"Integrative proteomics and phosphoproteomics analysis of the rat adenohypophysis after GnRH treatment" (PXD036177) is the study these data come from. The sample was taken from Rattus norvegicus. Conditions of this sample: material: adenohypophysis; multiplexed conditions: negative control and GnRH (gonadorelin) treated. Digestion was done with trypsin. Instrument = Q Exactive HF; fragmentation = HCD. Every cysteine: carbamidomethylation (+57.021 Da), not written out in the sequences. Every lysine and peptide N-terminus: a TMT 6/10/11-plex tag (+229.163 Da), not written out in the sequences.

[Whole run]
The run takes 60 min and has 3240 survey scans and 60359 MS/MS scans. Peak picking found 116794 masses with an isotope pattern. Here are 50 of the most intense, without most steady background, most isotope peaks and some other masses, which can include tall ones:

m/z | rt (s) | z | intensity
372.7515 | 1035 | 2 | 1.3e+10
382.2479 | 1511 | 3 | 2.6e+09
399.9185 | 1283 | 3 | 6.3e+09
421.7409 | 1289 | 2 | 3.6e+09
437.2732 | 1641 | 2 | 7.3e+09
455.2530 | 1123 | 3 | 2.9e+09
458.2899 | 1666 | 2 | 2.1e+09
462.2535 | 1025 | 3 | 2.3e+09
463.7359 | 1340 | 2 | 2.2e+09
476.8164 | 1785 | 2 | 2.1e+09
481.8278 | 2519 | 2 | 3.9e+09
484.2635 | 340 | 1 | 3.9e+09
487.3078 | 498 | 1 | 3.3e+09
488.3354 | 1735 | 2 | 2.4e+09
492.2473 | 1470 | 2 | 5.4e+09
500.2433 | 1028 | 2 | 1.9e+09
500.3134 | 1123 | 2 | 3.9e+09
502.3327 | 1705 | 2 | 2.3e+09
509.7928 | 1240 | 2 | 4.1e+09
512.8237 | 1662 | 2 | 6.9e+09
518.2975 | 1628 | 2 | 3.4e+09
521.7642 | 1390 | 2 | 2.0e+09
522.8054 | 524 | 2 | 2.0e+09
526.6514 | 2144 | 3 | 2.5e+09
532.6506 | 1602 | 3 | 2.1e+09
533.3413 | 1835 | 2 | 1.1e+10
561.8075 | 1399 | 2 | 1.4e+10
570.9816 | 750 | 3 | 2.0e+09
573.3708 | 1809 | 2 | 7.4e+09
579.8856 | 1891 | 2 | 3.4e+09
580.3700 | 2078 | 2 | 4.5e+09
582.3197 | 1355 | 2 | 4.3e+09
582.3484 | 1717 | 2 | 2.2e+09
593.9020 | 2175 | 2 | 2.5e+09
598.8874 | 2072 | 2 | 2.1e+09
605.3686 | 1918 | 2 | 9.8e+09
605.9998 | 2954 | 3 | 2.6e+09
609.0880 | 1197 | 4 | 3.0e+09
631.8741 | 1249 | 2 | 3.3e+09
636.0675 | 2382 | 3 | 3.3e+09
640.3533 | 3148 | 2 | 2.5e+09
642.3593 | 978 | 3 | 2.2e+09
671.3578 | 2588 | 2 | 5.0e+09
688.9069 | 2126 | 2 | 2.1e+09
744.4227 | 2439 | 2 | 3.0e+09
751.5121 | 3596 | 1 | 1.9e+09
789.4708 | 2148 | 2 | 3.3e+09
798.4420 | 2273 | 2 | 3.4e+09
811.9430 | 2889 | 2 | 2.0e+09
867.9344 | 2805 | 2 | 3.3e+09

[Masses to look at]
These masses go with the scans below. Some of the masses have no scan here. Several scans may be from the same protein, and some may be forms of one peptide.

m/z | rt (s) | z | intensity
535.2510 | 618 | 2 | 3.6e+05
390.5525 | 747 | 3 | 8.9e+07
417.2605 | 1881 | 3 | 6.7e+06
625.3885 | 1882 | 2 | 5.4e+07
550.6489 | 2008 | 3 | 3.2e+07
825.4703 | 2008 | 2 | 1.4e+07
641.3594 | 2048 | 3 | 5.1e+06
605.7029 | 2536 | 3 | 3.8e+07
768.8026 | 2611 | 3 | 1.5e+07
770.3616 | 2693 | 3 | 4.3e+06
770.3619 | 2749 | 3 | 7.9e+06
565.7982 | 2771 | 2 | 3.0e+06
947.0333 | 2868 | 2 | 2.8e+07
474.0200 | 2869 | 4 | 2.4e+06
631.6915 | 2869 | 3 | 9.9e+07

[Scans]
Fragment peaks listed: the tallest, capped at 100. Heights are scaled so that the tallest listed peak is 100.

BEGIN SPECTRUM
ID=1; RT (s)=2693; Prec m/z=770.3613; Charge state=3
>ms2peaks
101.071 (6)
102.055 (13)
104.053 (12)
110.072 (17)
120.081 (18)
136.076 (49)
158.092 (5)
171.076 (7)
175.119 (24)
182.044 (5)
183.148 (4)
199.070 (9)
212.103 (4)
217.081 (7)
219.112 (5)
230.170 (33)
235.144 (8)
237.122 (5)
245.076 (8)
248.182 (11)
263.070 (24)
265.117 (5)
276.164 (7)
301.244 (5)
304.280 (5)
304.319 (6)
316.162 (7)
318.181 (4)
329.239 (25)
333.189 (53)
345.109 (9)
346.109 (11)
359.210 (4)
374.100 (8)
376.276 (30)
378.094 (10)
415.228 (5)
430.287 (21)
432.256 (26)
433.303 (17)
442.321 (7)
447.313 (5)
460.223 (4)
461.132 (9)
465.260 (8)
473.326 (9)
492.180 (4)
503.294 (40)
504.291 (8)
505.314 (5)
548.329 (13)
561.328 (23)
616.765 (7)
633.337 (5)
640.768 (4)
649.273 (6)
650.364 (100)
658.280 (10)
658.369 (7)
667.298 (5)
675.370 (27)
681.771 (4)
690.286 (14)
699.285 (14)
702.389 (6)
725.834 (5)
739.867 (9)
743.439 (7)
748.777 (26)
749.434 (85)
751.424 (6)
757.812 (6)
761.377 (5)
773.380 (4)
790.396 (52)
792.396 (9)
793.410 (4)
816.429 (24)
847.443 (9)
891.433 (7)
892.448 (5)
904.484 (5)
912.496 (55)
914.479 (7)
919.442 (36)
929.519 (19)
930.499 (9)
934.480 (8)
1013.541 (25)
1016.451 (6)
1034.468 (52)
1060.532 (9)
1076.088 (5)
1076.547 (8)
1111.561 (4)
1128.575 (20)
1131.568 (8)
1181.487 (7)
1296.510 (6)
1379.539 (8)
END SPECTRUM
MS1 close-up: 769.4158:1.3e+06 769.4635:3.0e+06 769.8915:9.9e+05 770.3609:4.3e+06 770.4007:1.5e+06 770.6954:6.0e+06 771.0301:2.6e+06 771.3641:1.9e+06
Proposed sequence: VTMNDEDM[Oxidation]DTYVFAVGTR (almost certain, 99%)
Fragment ions:
| m/z | ion |
|---|---|
| 650.364 | y6 |
| 749.434 | y7 |
| 912.496 | y8 |
| 333.189 | y3 |
| 790.396 | b5 |
| 1034.468 | b7 |
| 136.076 | immonium Y |
| 503.294 | y5 |
| 919.442 | b6 |
| 230.170 | intact tag |
| 675.370 | b4 |
| 432.256 | y4 |
| 329.239 | b1 |
| 1013.541 | y9 |
| 263.070 | internal DM[Oxidation] |
| 175.119 | y1 |
| 561.328 | b3 |
| 430.287 | b2 |
| 1128.575 | y10 |
| 120.081 | immonium F |
| 102.055 | immonium E |
| 104.053 | immonium M |
| 378.094 | internal DM[Oxidation]D |
| 199.070 | internal DT-H2O |
| 245.076 | internal DE |
| 316.162 | y3-NH3 |
| 217.081 | internal DT |
| 276.164 | y2 |
| 1016.451 | b7-H2O |
| 265.117 | internal TY |
| 237.122 | internal TY-CO |
| 219.112 | internal FA |
| 158.092 | y1-NH3 |
| 633.337 | y6-NH3 |
| 415.228 | y4-NH3 |
| 301.244 | a1 |
| 318.181 | internal VFA |
| 773.380 | b5-NH3 |

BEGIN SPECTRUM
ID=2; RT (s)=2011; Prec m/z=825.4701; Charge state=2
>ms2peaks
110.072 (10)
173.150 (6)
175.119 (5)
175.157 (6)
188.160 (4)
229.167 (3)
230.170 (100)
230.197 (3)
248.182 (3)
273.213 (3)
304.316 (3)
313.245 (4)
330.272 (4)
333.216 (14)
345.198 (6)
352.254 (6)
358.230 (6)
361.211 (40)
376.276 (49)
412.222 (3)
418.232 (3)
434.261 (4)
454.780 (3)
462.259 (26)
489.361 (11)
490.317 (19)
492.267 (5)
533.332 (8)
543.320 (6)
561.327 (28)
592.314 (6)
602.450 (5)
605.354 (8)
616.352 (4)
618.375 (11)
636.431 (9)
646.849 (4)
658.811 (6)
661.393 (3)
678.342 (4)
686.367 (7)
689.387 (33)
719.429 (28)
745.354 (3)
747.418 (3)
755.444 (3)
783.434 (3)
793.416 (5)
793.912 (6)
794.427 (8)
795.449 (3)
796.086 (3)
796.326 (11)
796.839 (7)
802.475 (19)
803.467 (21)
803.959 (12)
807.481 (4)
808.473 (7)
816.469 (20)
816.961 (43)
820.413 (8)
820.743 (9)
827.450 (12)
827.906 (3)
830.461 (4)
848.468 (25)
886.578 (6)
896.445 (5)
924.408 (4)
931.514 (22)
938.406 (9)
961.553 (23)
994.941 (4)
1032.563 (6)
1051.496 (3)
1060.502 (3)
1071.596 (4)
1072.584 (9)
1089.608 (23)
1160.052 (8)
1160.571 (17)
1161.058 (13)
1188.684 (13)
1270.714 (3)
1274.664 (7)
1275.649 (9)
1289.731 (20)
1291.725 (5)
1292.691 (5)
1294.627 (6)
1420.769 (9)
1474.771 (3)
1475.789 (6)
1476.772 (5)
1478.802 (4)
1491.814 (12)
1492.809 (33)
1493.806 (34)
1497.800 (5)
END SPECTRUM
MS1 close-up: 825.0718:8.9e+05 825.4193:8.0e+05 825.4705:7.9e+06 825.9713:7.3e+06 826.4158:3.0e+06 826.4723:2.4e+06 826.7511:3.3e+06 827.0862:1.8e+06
Proposed sequence: MTVQLETQNK (almost certain, 99%)
Fragment ions:
| m/z | ion |
|---|---|
| 230.170 | intact tag |
| 376.276 | y1 |
| 816.961 | parent-NH3++ |
| 361.211 | b1 |
| 689.387 | b4 |
| 561.327 | b3 |
| 719.429 | y4 |
| 462.259 | b2 |
| 848.468 | y5 |
| 1089.608 | y7 |
| 961.553 | y6 |
| 931.514 | b6 |
| 816.469 | parent-H2O++ |
| 1289.731 | y9 |
| 490.317 | y2 |
| 802.475 | b5 |
| 333.216 | a1 |
| 1188.684 | y8 |
| 618.375 | y3 |
| 1072.584 | y7-NH3 |
| 533.332 | a3 |
| 1274.664 | b9 |
| 1032.563 | b7 |
| 543.320 | b3-H2O |
| 1071.596 | y7-H2O |
| 434.261 | a2 |
| 830.461 | y5-H2O |
| 661.393 | a4 |

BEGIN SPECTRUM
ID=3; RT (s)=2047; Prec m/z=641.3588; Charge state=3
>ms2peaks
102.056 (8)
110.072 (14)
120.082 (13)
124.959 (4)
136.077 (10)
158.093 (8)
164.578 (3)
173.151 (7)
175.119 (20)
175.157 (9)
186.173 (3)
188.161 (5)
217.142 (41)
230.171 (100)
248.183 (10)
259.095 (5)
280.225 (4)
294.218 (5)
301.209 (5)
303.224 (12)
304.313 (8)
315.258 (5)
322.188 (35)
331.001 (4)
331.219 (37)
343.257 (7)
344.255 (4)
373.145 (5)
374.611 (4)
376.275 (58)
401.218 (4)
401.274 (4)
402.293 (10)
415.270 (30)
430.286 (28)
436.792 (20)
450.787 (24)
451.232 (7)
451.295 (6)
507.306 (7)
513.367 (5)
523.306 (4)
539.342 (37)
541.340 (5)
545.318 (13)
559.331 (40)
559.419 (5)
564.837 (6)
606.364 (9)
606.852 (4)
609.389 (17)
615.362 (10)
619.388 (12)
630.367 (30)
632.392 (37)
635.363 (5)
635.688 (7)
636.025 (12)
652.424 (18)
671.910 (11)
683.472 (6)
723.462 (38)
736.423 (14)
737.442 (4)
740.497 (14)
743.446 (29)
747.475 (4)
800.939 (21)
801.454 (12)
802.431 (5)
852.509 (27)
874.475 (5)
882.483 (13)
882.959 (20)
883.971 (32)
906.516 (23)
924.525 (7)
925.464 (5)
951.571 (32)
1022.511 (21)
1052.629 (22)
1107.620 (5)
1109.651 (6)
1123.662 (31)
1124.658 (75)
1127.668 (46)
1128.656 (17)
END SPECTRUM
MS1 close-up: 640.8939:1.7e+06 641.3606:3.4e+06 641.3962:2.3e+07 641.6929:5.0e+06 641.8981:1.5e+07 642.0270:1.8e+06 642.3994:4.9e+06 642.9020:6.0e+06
Proposed sequence: KQNAPMTLEEFR (almost certain, 99%)
Fragment ions:
| m/z | ion |
|---|---|
| 230.171 | intact tag |
| 322.188 | y2 |
| 415.270 | b3++ |
| 450.787 | b4++ |
| 800.939 | b10++ |
| 1022.511 | y8 |
| 175.119 | y1 |
| 1128.656 | b6 |
| 736.423 | b9++ |
| 120.082 | immonium F |
| 636.025 | parent-NH3+++ isotope |
| 671.910 | b8++ |
| 615.362 | b7++ |
| 606.364 | b7-H2O++ |
| 158.093 | y1-NH3 |
| 102.056 | immonium E |
| 635.688 | parent-NH3+++ |
| 451.232 | y3 |
| 564.837 | b6++ |
| 635.363 | parent-H2O+++ |
| 294.218 | b1++ |
| 874.475 | b11++ |
| 606.852 | b7-NH3++ |
Looks chimeric with: TVEALYK (2+), giving y1 376.275, b2 430.286, y2 539.342, b3 559.331, b4 630.367, y3 652.424, y4 723.462, y5 852.509, b6 906.516, y6 951.571

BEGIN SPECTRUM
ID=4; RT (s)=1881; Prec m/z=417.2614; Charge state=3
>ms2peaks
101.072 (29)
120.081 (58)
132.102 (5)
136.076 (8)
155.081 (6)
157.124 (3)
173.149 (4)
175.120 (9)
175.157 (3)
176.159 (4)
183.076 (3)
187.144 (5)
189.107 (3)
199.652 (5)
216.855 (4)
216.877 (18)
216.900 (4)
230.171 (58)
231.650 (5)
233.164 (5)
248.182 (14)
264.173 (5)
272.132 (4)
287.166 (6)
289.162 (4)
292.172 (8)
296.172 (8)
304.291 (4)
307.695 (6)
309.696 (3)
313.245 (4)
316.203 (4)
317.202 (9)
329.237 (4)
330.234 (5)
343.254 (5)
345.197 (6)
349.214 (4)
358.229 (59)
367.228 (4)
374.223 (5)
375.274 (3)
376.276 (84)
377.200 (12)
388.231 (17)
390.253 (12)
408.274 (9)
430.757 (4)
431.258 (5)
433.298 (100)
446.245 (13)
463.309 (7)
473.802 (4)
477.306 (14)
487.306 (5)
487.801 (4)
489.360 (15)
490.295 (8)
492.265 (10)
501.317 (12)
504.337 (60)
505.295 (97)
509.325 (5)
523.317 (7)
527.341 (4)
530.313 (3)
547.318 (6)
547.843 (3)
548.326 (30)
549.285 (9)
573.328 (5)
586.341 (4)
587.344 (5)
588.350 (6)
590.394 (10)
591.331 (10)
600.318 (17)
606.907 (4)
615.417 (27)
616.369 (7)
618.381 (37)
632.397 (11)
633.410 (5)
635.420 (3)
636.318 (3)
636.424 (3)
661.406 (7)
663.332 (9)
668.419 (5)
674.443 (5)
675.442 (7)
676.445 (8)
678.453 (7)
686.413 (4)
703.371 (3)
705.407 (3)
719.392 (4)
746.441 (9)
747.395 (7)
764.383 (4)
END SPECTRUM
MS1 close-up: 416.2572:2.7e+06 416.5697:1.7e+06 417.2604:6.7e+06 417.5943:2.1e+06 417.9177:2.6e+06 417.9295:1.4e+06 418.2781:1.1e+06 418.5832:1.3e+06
Proposed sequence: QFLQAGK (almost certain, 99%)
Fragment ions:
| m/z | ion |
|---|---|
| 433.298 | y2 |
| 505.295 | b2 |
| 376.276 | y1 |
| 504.337 | y3 |
| 358.229 | b1 |
| 120.081 | immonium F |
| 230.171 | intact tag |
| 618.381 | b3 |
| 101.072 | immonium Q |
| 477.306 | a2 |
| 632.397 | y4 |
| 590.394 | a3 |
| 746.441 | b4 |
| 487.306 | y3-NH3 |
| 330.234 | a1 |
Looks chimeric with: DTPGFIVNR (3+), giving y1 175.120, y2 289.162, y3 388.231, b2 446.245, y4 501.317, b4 600.318, y6 705.407

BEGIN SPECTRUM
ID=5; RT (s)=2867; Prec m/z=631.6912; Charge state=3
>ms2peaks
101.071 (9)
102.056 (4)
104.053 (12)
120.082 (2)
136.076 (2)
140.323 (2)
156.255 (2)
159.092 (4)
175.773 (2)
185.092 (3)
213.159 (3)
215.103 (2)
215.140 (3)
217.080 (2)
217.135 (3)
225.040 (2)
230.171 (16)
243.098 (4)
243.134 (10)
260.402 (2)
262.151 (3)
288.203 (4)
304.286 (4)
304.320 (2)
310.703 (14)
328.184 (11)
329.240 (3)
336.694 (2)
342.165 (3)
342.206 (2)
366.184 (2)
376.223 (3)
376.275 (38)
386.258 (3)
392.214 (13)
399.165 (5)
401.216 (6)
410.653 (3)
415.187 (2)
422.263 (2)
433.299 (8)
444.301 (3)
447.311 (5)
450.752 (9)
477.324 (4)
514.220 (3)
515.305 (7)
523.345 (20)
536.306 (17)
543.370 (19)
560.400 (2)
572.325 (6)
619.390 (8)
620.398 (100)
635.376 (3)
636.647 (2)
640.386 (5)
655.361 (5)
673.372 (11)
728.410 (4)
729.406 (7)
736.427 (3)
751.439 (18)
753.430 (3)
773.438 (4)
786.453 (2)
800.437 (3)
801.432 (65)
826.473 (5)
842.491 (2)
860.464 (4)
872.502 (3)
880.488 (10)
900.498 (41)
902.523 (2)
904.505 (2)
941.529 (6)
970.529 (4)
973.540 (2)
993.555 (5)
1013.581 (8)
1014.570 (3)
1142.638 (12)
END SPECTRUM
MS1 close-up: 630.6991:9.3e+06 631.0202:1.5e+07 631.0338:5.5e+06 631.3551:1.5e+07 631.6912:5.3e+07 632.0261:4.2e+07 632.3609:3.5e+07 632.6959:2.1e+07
Proposed sequence: VGEGTQVLEMPFK (almost certain, 99%)
Fragment ions:
| m/z | ion |
|---|---|
| 620.398 | y3 |
| 801.432 | b6 |
| 900.498 | b7 |
| 376.275 | y1 |
| 523.345 | y2 |
| 751.439 | y4 |
| 230.171 | intact tag |
| 310.703 | y3++ |
| 1142.638 | b9 |
| 104.053 | immonium M |
| 673.372 | b5 |
| 243.134 | internal LE |
| 880.488 | y5 |
| 101.071 | immonium Q |
| 1013.581 | b8 |
| 515.305 | b3 |
| 572.325 | b4 |
| 993.555 | y6 |
| 655.361 | b5-H2O |
| 773.438 | a6 |
| 102.056 | immonium E |
| 872.502 | a7 |
| 376.223 | y4++ |
| 329.240 | b1 |
| 215.140 | internal LE-CO |
| 213.159 | internal VL |
| 386.258 | b2 |
| 120.082 | immonium F |
| 342.206 | internal VLE |

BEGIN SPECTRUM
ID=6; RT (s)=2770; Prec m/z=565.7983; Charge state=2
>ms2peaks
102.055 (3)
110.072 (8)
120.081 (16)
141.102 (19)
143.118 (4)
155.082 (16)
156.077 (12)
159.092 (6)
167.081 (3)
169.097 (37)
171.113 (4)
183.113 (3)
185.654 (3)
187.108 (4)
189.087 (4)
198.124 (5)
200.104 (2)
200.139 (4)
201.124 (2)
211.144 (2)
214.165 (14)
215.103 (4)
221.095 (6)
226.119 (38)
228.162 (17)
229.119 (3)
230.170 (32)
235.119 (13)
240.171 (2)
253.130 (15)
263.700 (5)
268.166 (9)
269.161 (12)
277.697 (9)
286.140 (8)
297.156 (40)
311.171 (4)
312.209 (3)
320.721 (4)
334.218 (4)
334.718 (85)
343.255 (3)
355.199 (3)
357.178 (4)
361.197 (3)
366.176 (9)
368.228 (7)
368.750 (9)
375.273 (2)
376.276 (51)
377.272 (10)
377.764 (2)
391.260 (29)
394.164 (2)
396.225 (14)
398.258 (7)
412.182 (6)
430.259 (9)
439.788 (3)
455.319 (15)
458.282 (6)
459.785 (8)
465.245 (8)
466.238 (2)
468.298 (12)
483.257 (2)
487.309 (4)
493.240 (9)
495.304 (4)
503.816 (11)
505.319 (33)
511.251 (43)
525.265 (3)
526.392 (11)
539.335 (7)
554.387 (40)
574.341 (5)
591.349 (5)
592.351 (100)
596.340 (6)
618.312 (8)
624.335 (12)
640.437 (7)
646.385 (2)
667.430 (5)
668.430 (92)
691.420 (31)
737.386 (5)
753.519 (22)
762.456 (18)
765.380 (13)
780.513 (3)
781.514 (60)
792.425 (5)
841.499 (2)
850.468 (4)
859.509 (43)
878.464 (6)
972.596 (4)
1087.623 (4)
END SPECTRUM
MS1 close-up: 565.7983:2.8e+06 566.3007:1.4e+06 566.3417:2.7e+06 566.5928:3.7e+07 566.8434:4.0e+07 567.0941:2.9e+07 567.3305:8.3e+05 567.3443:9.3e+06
Proposed sequence: IDCFLPH (about even, 55%)
Fragment ions:
| m/z | ion |
|---|---|
| 230.170 | intact tag |
| 120.081 | immonium F |
| 253.130 | y2 |
| 765.380 | b4 |
| 235.119 | y2-H2O |
| 156.077 | y1 |
| 110.072 | immonium H |
| 618.312 | b3 |
| 878.464 | b5 |
| 458.282 | b2 |
| 737.386 | a4 |
| 850.468 | a5 |
| 343.255 | b1 |

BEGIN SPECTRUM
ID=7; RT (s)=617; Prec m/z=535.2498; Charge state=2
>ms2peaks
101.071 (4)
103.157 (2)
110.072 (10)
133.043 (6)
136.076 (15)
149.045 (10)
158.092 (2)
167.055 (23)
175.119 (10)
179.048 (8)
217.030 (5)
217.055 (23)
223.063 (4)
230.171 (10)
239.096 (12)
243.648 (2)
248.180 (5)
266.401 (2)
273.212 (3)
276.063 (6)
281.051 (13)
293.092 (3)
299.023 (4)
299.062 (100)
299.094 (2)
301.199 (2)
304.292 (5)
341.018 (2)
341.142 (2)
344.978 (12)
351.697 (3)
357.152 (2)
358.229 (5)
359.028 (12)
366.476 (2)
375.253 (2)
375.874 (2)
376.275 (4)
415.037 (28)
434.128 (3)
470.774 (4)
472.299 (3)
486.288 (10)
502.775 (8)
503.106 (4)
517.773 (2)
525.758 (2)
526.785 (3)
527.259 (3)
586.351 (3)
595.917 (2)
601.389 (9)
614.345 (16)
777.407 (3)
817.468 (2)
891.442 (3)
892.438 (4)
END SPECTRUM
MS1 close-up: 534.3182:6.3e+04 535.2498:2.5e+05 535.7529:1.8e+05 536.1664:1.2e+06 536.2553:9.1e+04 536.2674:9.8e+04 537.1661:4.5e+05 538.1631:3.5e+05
Proposed sequence: no confident match

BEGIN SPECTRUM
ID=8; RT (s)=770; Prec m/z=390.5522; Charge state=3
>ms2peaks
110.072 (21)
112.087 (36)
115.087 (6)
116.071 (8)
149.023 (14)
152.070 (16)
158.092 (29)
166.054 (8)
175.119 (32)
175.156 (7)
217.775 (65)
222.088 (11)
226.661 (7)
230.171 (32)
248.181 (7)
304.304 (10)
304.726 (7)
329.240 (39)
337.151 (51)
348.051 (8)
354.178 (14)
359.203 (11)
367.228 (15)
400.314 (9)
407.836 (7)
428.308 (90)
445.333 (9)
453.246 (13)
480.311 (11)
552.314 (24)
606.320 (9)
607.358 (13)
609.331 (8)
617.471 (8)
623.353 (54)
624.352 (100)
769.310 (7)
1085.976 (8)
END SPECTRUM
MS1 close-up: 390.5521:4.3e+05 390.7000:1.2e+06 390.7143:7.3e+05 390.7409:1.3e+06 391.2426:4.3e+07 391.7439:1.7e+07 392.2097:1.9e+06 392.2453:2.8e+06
Proposed sequence: unidentified

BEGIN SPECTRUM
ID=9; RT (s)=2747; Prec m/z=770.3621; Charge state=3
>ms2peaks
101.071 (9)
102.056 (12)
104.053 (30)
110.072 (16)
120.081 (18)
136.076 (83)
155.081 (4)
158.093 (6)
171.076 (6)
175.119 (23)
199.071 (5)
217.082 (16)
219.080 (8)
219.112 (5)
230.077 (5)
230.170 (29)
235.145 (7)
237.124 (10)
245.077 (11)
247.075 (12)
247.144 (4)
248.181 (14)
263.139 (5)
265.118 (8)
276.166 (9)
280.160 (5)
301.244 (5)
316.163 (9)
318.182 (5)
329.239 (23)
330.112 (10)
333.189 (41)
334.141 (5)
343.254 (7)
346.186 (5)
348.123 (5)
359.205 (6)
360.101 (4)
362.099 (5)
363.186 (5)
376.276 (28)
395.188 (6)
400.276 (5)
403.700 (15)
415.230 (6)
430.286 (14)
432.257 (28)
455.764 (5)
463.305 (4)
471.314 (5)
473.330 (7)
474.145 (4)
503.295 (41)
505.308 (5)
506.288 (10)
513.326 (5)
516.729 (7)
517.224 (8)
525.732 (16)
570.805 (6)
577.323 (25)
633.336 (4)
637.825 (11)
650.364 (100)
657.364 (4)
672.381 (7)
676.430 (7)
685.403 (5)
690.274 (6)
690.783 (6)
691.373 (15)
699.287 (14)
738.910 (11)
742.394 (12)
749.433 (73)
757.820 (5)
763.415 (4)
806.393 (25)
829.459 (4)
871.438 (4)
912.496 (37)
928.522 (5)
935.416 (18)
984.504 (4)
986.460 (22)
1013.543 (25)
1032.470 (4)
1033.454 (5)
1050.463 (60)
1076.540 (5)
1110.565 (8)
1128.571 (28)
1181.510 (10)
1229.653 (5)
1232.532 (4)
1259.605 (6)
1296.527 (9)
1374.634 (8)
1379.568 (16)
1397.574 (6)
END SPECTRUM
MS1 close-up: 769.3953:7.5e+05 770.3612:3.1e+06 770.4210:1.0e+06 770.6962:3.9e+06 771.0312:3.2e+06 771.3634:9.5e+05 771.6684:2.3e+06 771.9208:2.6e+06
The same precursor as scan 1. A modification may sit on another residue here, which would move the fragments between the two sites. Recurring here: that scan's y3, y4, y5, y6, y7, y8, y9 and y10.
Proposed sequence: VTM[Oxidation]NDEDMDTYVFAVGTR (almost certain, 99%)
Fragment ions:
| m/z | ion |
|---|---|
| 650.364 | y6 |
| 136.076 | immonium Y |
| 749.433 | y7 |
| 1050.463 | b7 |
| 333.189 | y3 |
| 503.295 | y5 |
| 912.496 | y8 |
| 104.053 | immonium M |
| 230.170 | intact tag |
| 432.257 | y4 |
| 1128.571 | y10 |
| 577.323 | b3 |
| 1013.543 | y9 |
| 806.393 | b5 |
| 175.119 | y1 |
| 329.239 | b1 |
| 986.460 | b7-CH4SO |
| 120.081 | immonium F |
| 217.082 | internal DT |
| 1379.568 | b10-H2O |
| 430.286 | b2 |
| 742.394 | b5-CH4SO |
| 102.056 | immonium E |
| 247.075 | internal DM |
| 245.077 | internal DE |
| 237.124 | internal TY-CO |
| 330.112 | internal MDT-H2O |
| 1181.510 | b8 |
| 276.166 | y2 |
| 1296.527 | b9 |
| 316.163 | y3-NH3 |
| 1374.634 | y12 |
| 219.080 | internal DM-CO |
| 265.118 | internal TY |
| 1110.565 | y10-H2O |
| 235.145 | internal YV-CO |
| 1397.574 | b10 |
| 158.093 | y1-NH3 |
| 1259.605 | y11 |
| 415.230 | y4-NH3 |
| 318.182 | internal VFA |
| 348.123 | internal MDT |
| 301.244 | a1 |
| 199.071 | internal DT-H2O |
| 219.112 | internal FA |
| 263.139 | internal YV |
| 513.326 | b3-CH4SO |
| 230.077 | internal ND |
| 1232.532 | b9-CH4SO |
| 474.145 | internal NDED |
| 247.144 | internal VF |
| 871.438 | b6-CH4SO |
| 633.336 | y6-NH3 |

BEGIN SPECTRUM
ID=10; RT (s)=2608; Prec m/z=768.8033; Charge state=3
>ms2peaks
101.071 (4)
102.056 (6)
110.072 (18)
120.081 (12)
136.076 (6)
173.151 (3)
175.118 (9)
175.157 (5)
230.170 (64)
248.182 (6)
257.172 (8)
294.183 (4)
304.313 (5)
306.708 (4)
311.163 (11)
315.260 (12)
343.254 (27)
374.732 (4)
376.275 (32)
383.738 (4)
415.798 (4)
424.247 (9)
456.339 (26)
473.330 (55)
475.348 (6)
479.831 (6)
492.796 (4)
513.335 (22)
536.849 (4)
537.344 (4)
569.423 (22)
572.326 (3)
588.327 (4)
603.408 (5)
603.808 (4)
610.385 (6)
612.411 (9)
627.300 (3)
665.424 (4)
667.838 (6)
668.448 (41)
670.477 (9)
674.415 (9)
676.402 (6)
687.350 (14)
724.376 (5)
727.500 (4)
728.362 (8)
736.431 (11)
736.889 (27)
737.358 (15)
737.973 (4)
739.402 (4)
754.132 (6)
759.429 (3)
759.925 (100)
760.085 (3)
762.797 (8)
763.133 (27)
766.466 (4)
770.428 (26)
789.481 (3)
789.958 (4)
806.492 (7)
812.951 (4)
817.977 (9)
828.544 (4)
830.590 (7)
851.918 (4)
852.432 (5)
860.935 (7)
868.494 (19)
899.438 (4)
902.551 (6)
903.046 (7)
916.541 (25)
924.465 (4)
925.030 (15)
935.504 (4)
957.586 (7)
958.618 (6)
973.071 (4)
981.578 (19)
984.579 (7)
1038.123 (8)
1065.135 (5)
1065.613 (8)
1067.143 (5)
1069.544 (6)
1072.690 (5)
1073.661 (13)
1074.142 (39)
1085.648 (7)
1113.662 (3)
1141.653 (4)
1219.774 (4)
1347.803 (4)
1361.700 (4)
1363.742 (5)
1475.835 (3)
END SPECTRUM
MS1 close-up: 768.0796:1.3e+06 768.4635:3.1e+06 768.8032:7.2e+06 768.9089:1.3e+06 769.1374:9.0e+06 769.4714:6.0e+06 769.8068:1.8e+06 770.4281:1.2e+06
Proposed sequence: LLITGTEQFNQKPK (almost certain, 99%)
Fragment ions:
| m/z | ion |
|---|---|
| 230.170 | intact tag |
| 473.330 | y2 |
| 376.275 | y1 |
| 763.133 | parent-NH3+++ |
| 343.254 | b1 |
| 456.339 | b2 |
| 916.541 | b12++ |
| 569.423 | b3 |
| 981.578 | y13++ |
| 868.494 | y11++ |
| 925.030 | y12++ |
| 315.260 | a1 |
| 120.081 | immonium F |
| 817.977 | y10++ |
| 670.477 | b4 |
| 674.415 | y7++ |
| 762.797 | parent-H2O+++ |
| 1085.648 | b8 |
| 957.586 | b7 |
| 830.590 | y3 |
| 610.385 | y6++ |
| 102.056 | immonium E |
| 479.831 | y4++ |
| 1072.690 | y5 |
| 828.544 | b6 |
| 101.071 | immonium Q |
| 536.849 | y5++ |
| 727.500 | b5 |
| 973.071 | y13-NH3++ |
| 1219.774 | y6 |
| 415.798 | y3++ |
| 1347.803 | y7 |
Looks chimeric with: VQDDPDGLHQLDGTPLTAEDIVHK (4+), giving y2 513.335, b3 572.326, b4 687.350, b6 899.438, b8 1069.544, y8 1141.653

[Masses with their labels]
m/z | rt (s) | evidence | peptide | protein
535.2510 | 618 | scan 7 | no label | -
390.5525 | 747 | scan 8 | no label | -
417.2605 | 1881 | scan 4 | QFLQAGK | Blvra
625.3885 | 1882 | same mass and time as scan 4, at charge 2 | QFLQAGK | Blvra
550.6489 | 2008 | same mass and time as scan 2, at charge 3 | MTVQLETQNK | Blvra
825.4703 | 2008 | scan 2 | MTVQLETQNK | Blvra
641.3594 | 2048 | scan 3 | KQNAPMTLEEFR | Gbf1
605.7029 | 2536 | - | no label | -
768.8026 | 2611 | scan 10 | LLITGTEQFNQKPK | Gbf1
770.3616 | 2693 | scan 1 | VTMNDEDM[Oxidation]DTYVFAVGTR | Ccdc47
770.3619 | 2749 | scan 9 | VTM[Oxidation]NDEDMDTYVFAVGTR | Ccdc47
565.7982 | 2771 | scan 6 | IDCFLPH (uncertain) | Gbf1, if the peptide is right
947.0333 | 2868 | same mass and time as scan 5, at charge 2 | VGEGTQVLEMPFK | Antithrombin-III (A6ID68)
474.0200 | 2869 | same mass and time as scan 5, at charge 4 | VGEGTQVLEMPFK | Antithrombin-III (A6ID68)
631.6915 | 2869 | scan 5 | VGEGTQVLEMPFK | Antithrombin-III (A6ID68)

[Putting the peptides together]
- Scans 2 and 4: 2 peptides of Biliverdin reductase A (Blvra, P46844). These scans cover residues 85-91 and 200-209 of its 295 residues.
- Scans 3 and 10: 2 peptides of Golgi brefeldin A resistant guanine nucleotide exchange factor 1 (Gbf1, F1M8X9). These scans cover residues 703-716 and 845-856 of its 1862 residues. Scan 6 may belong here too.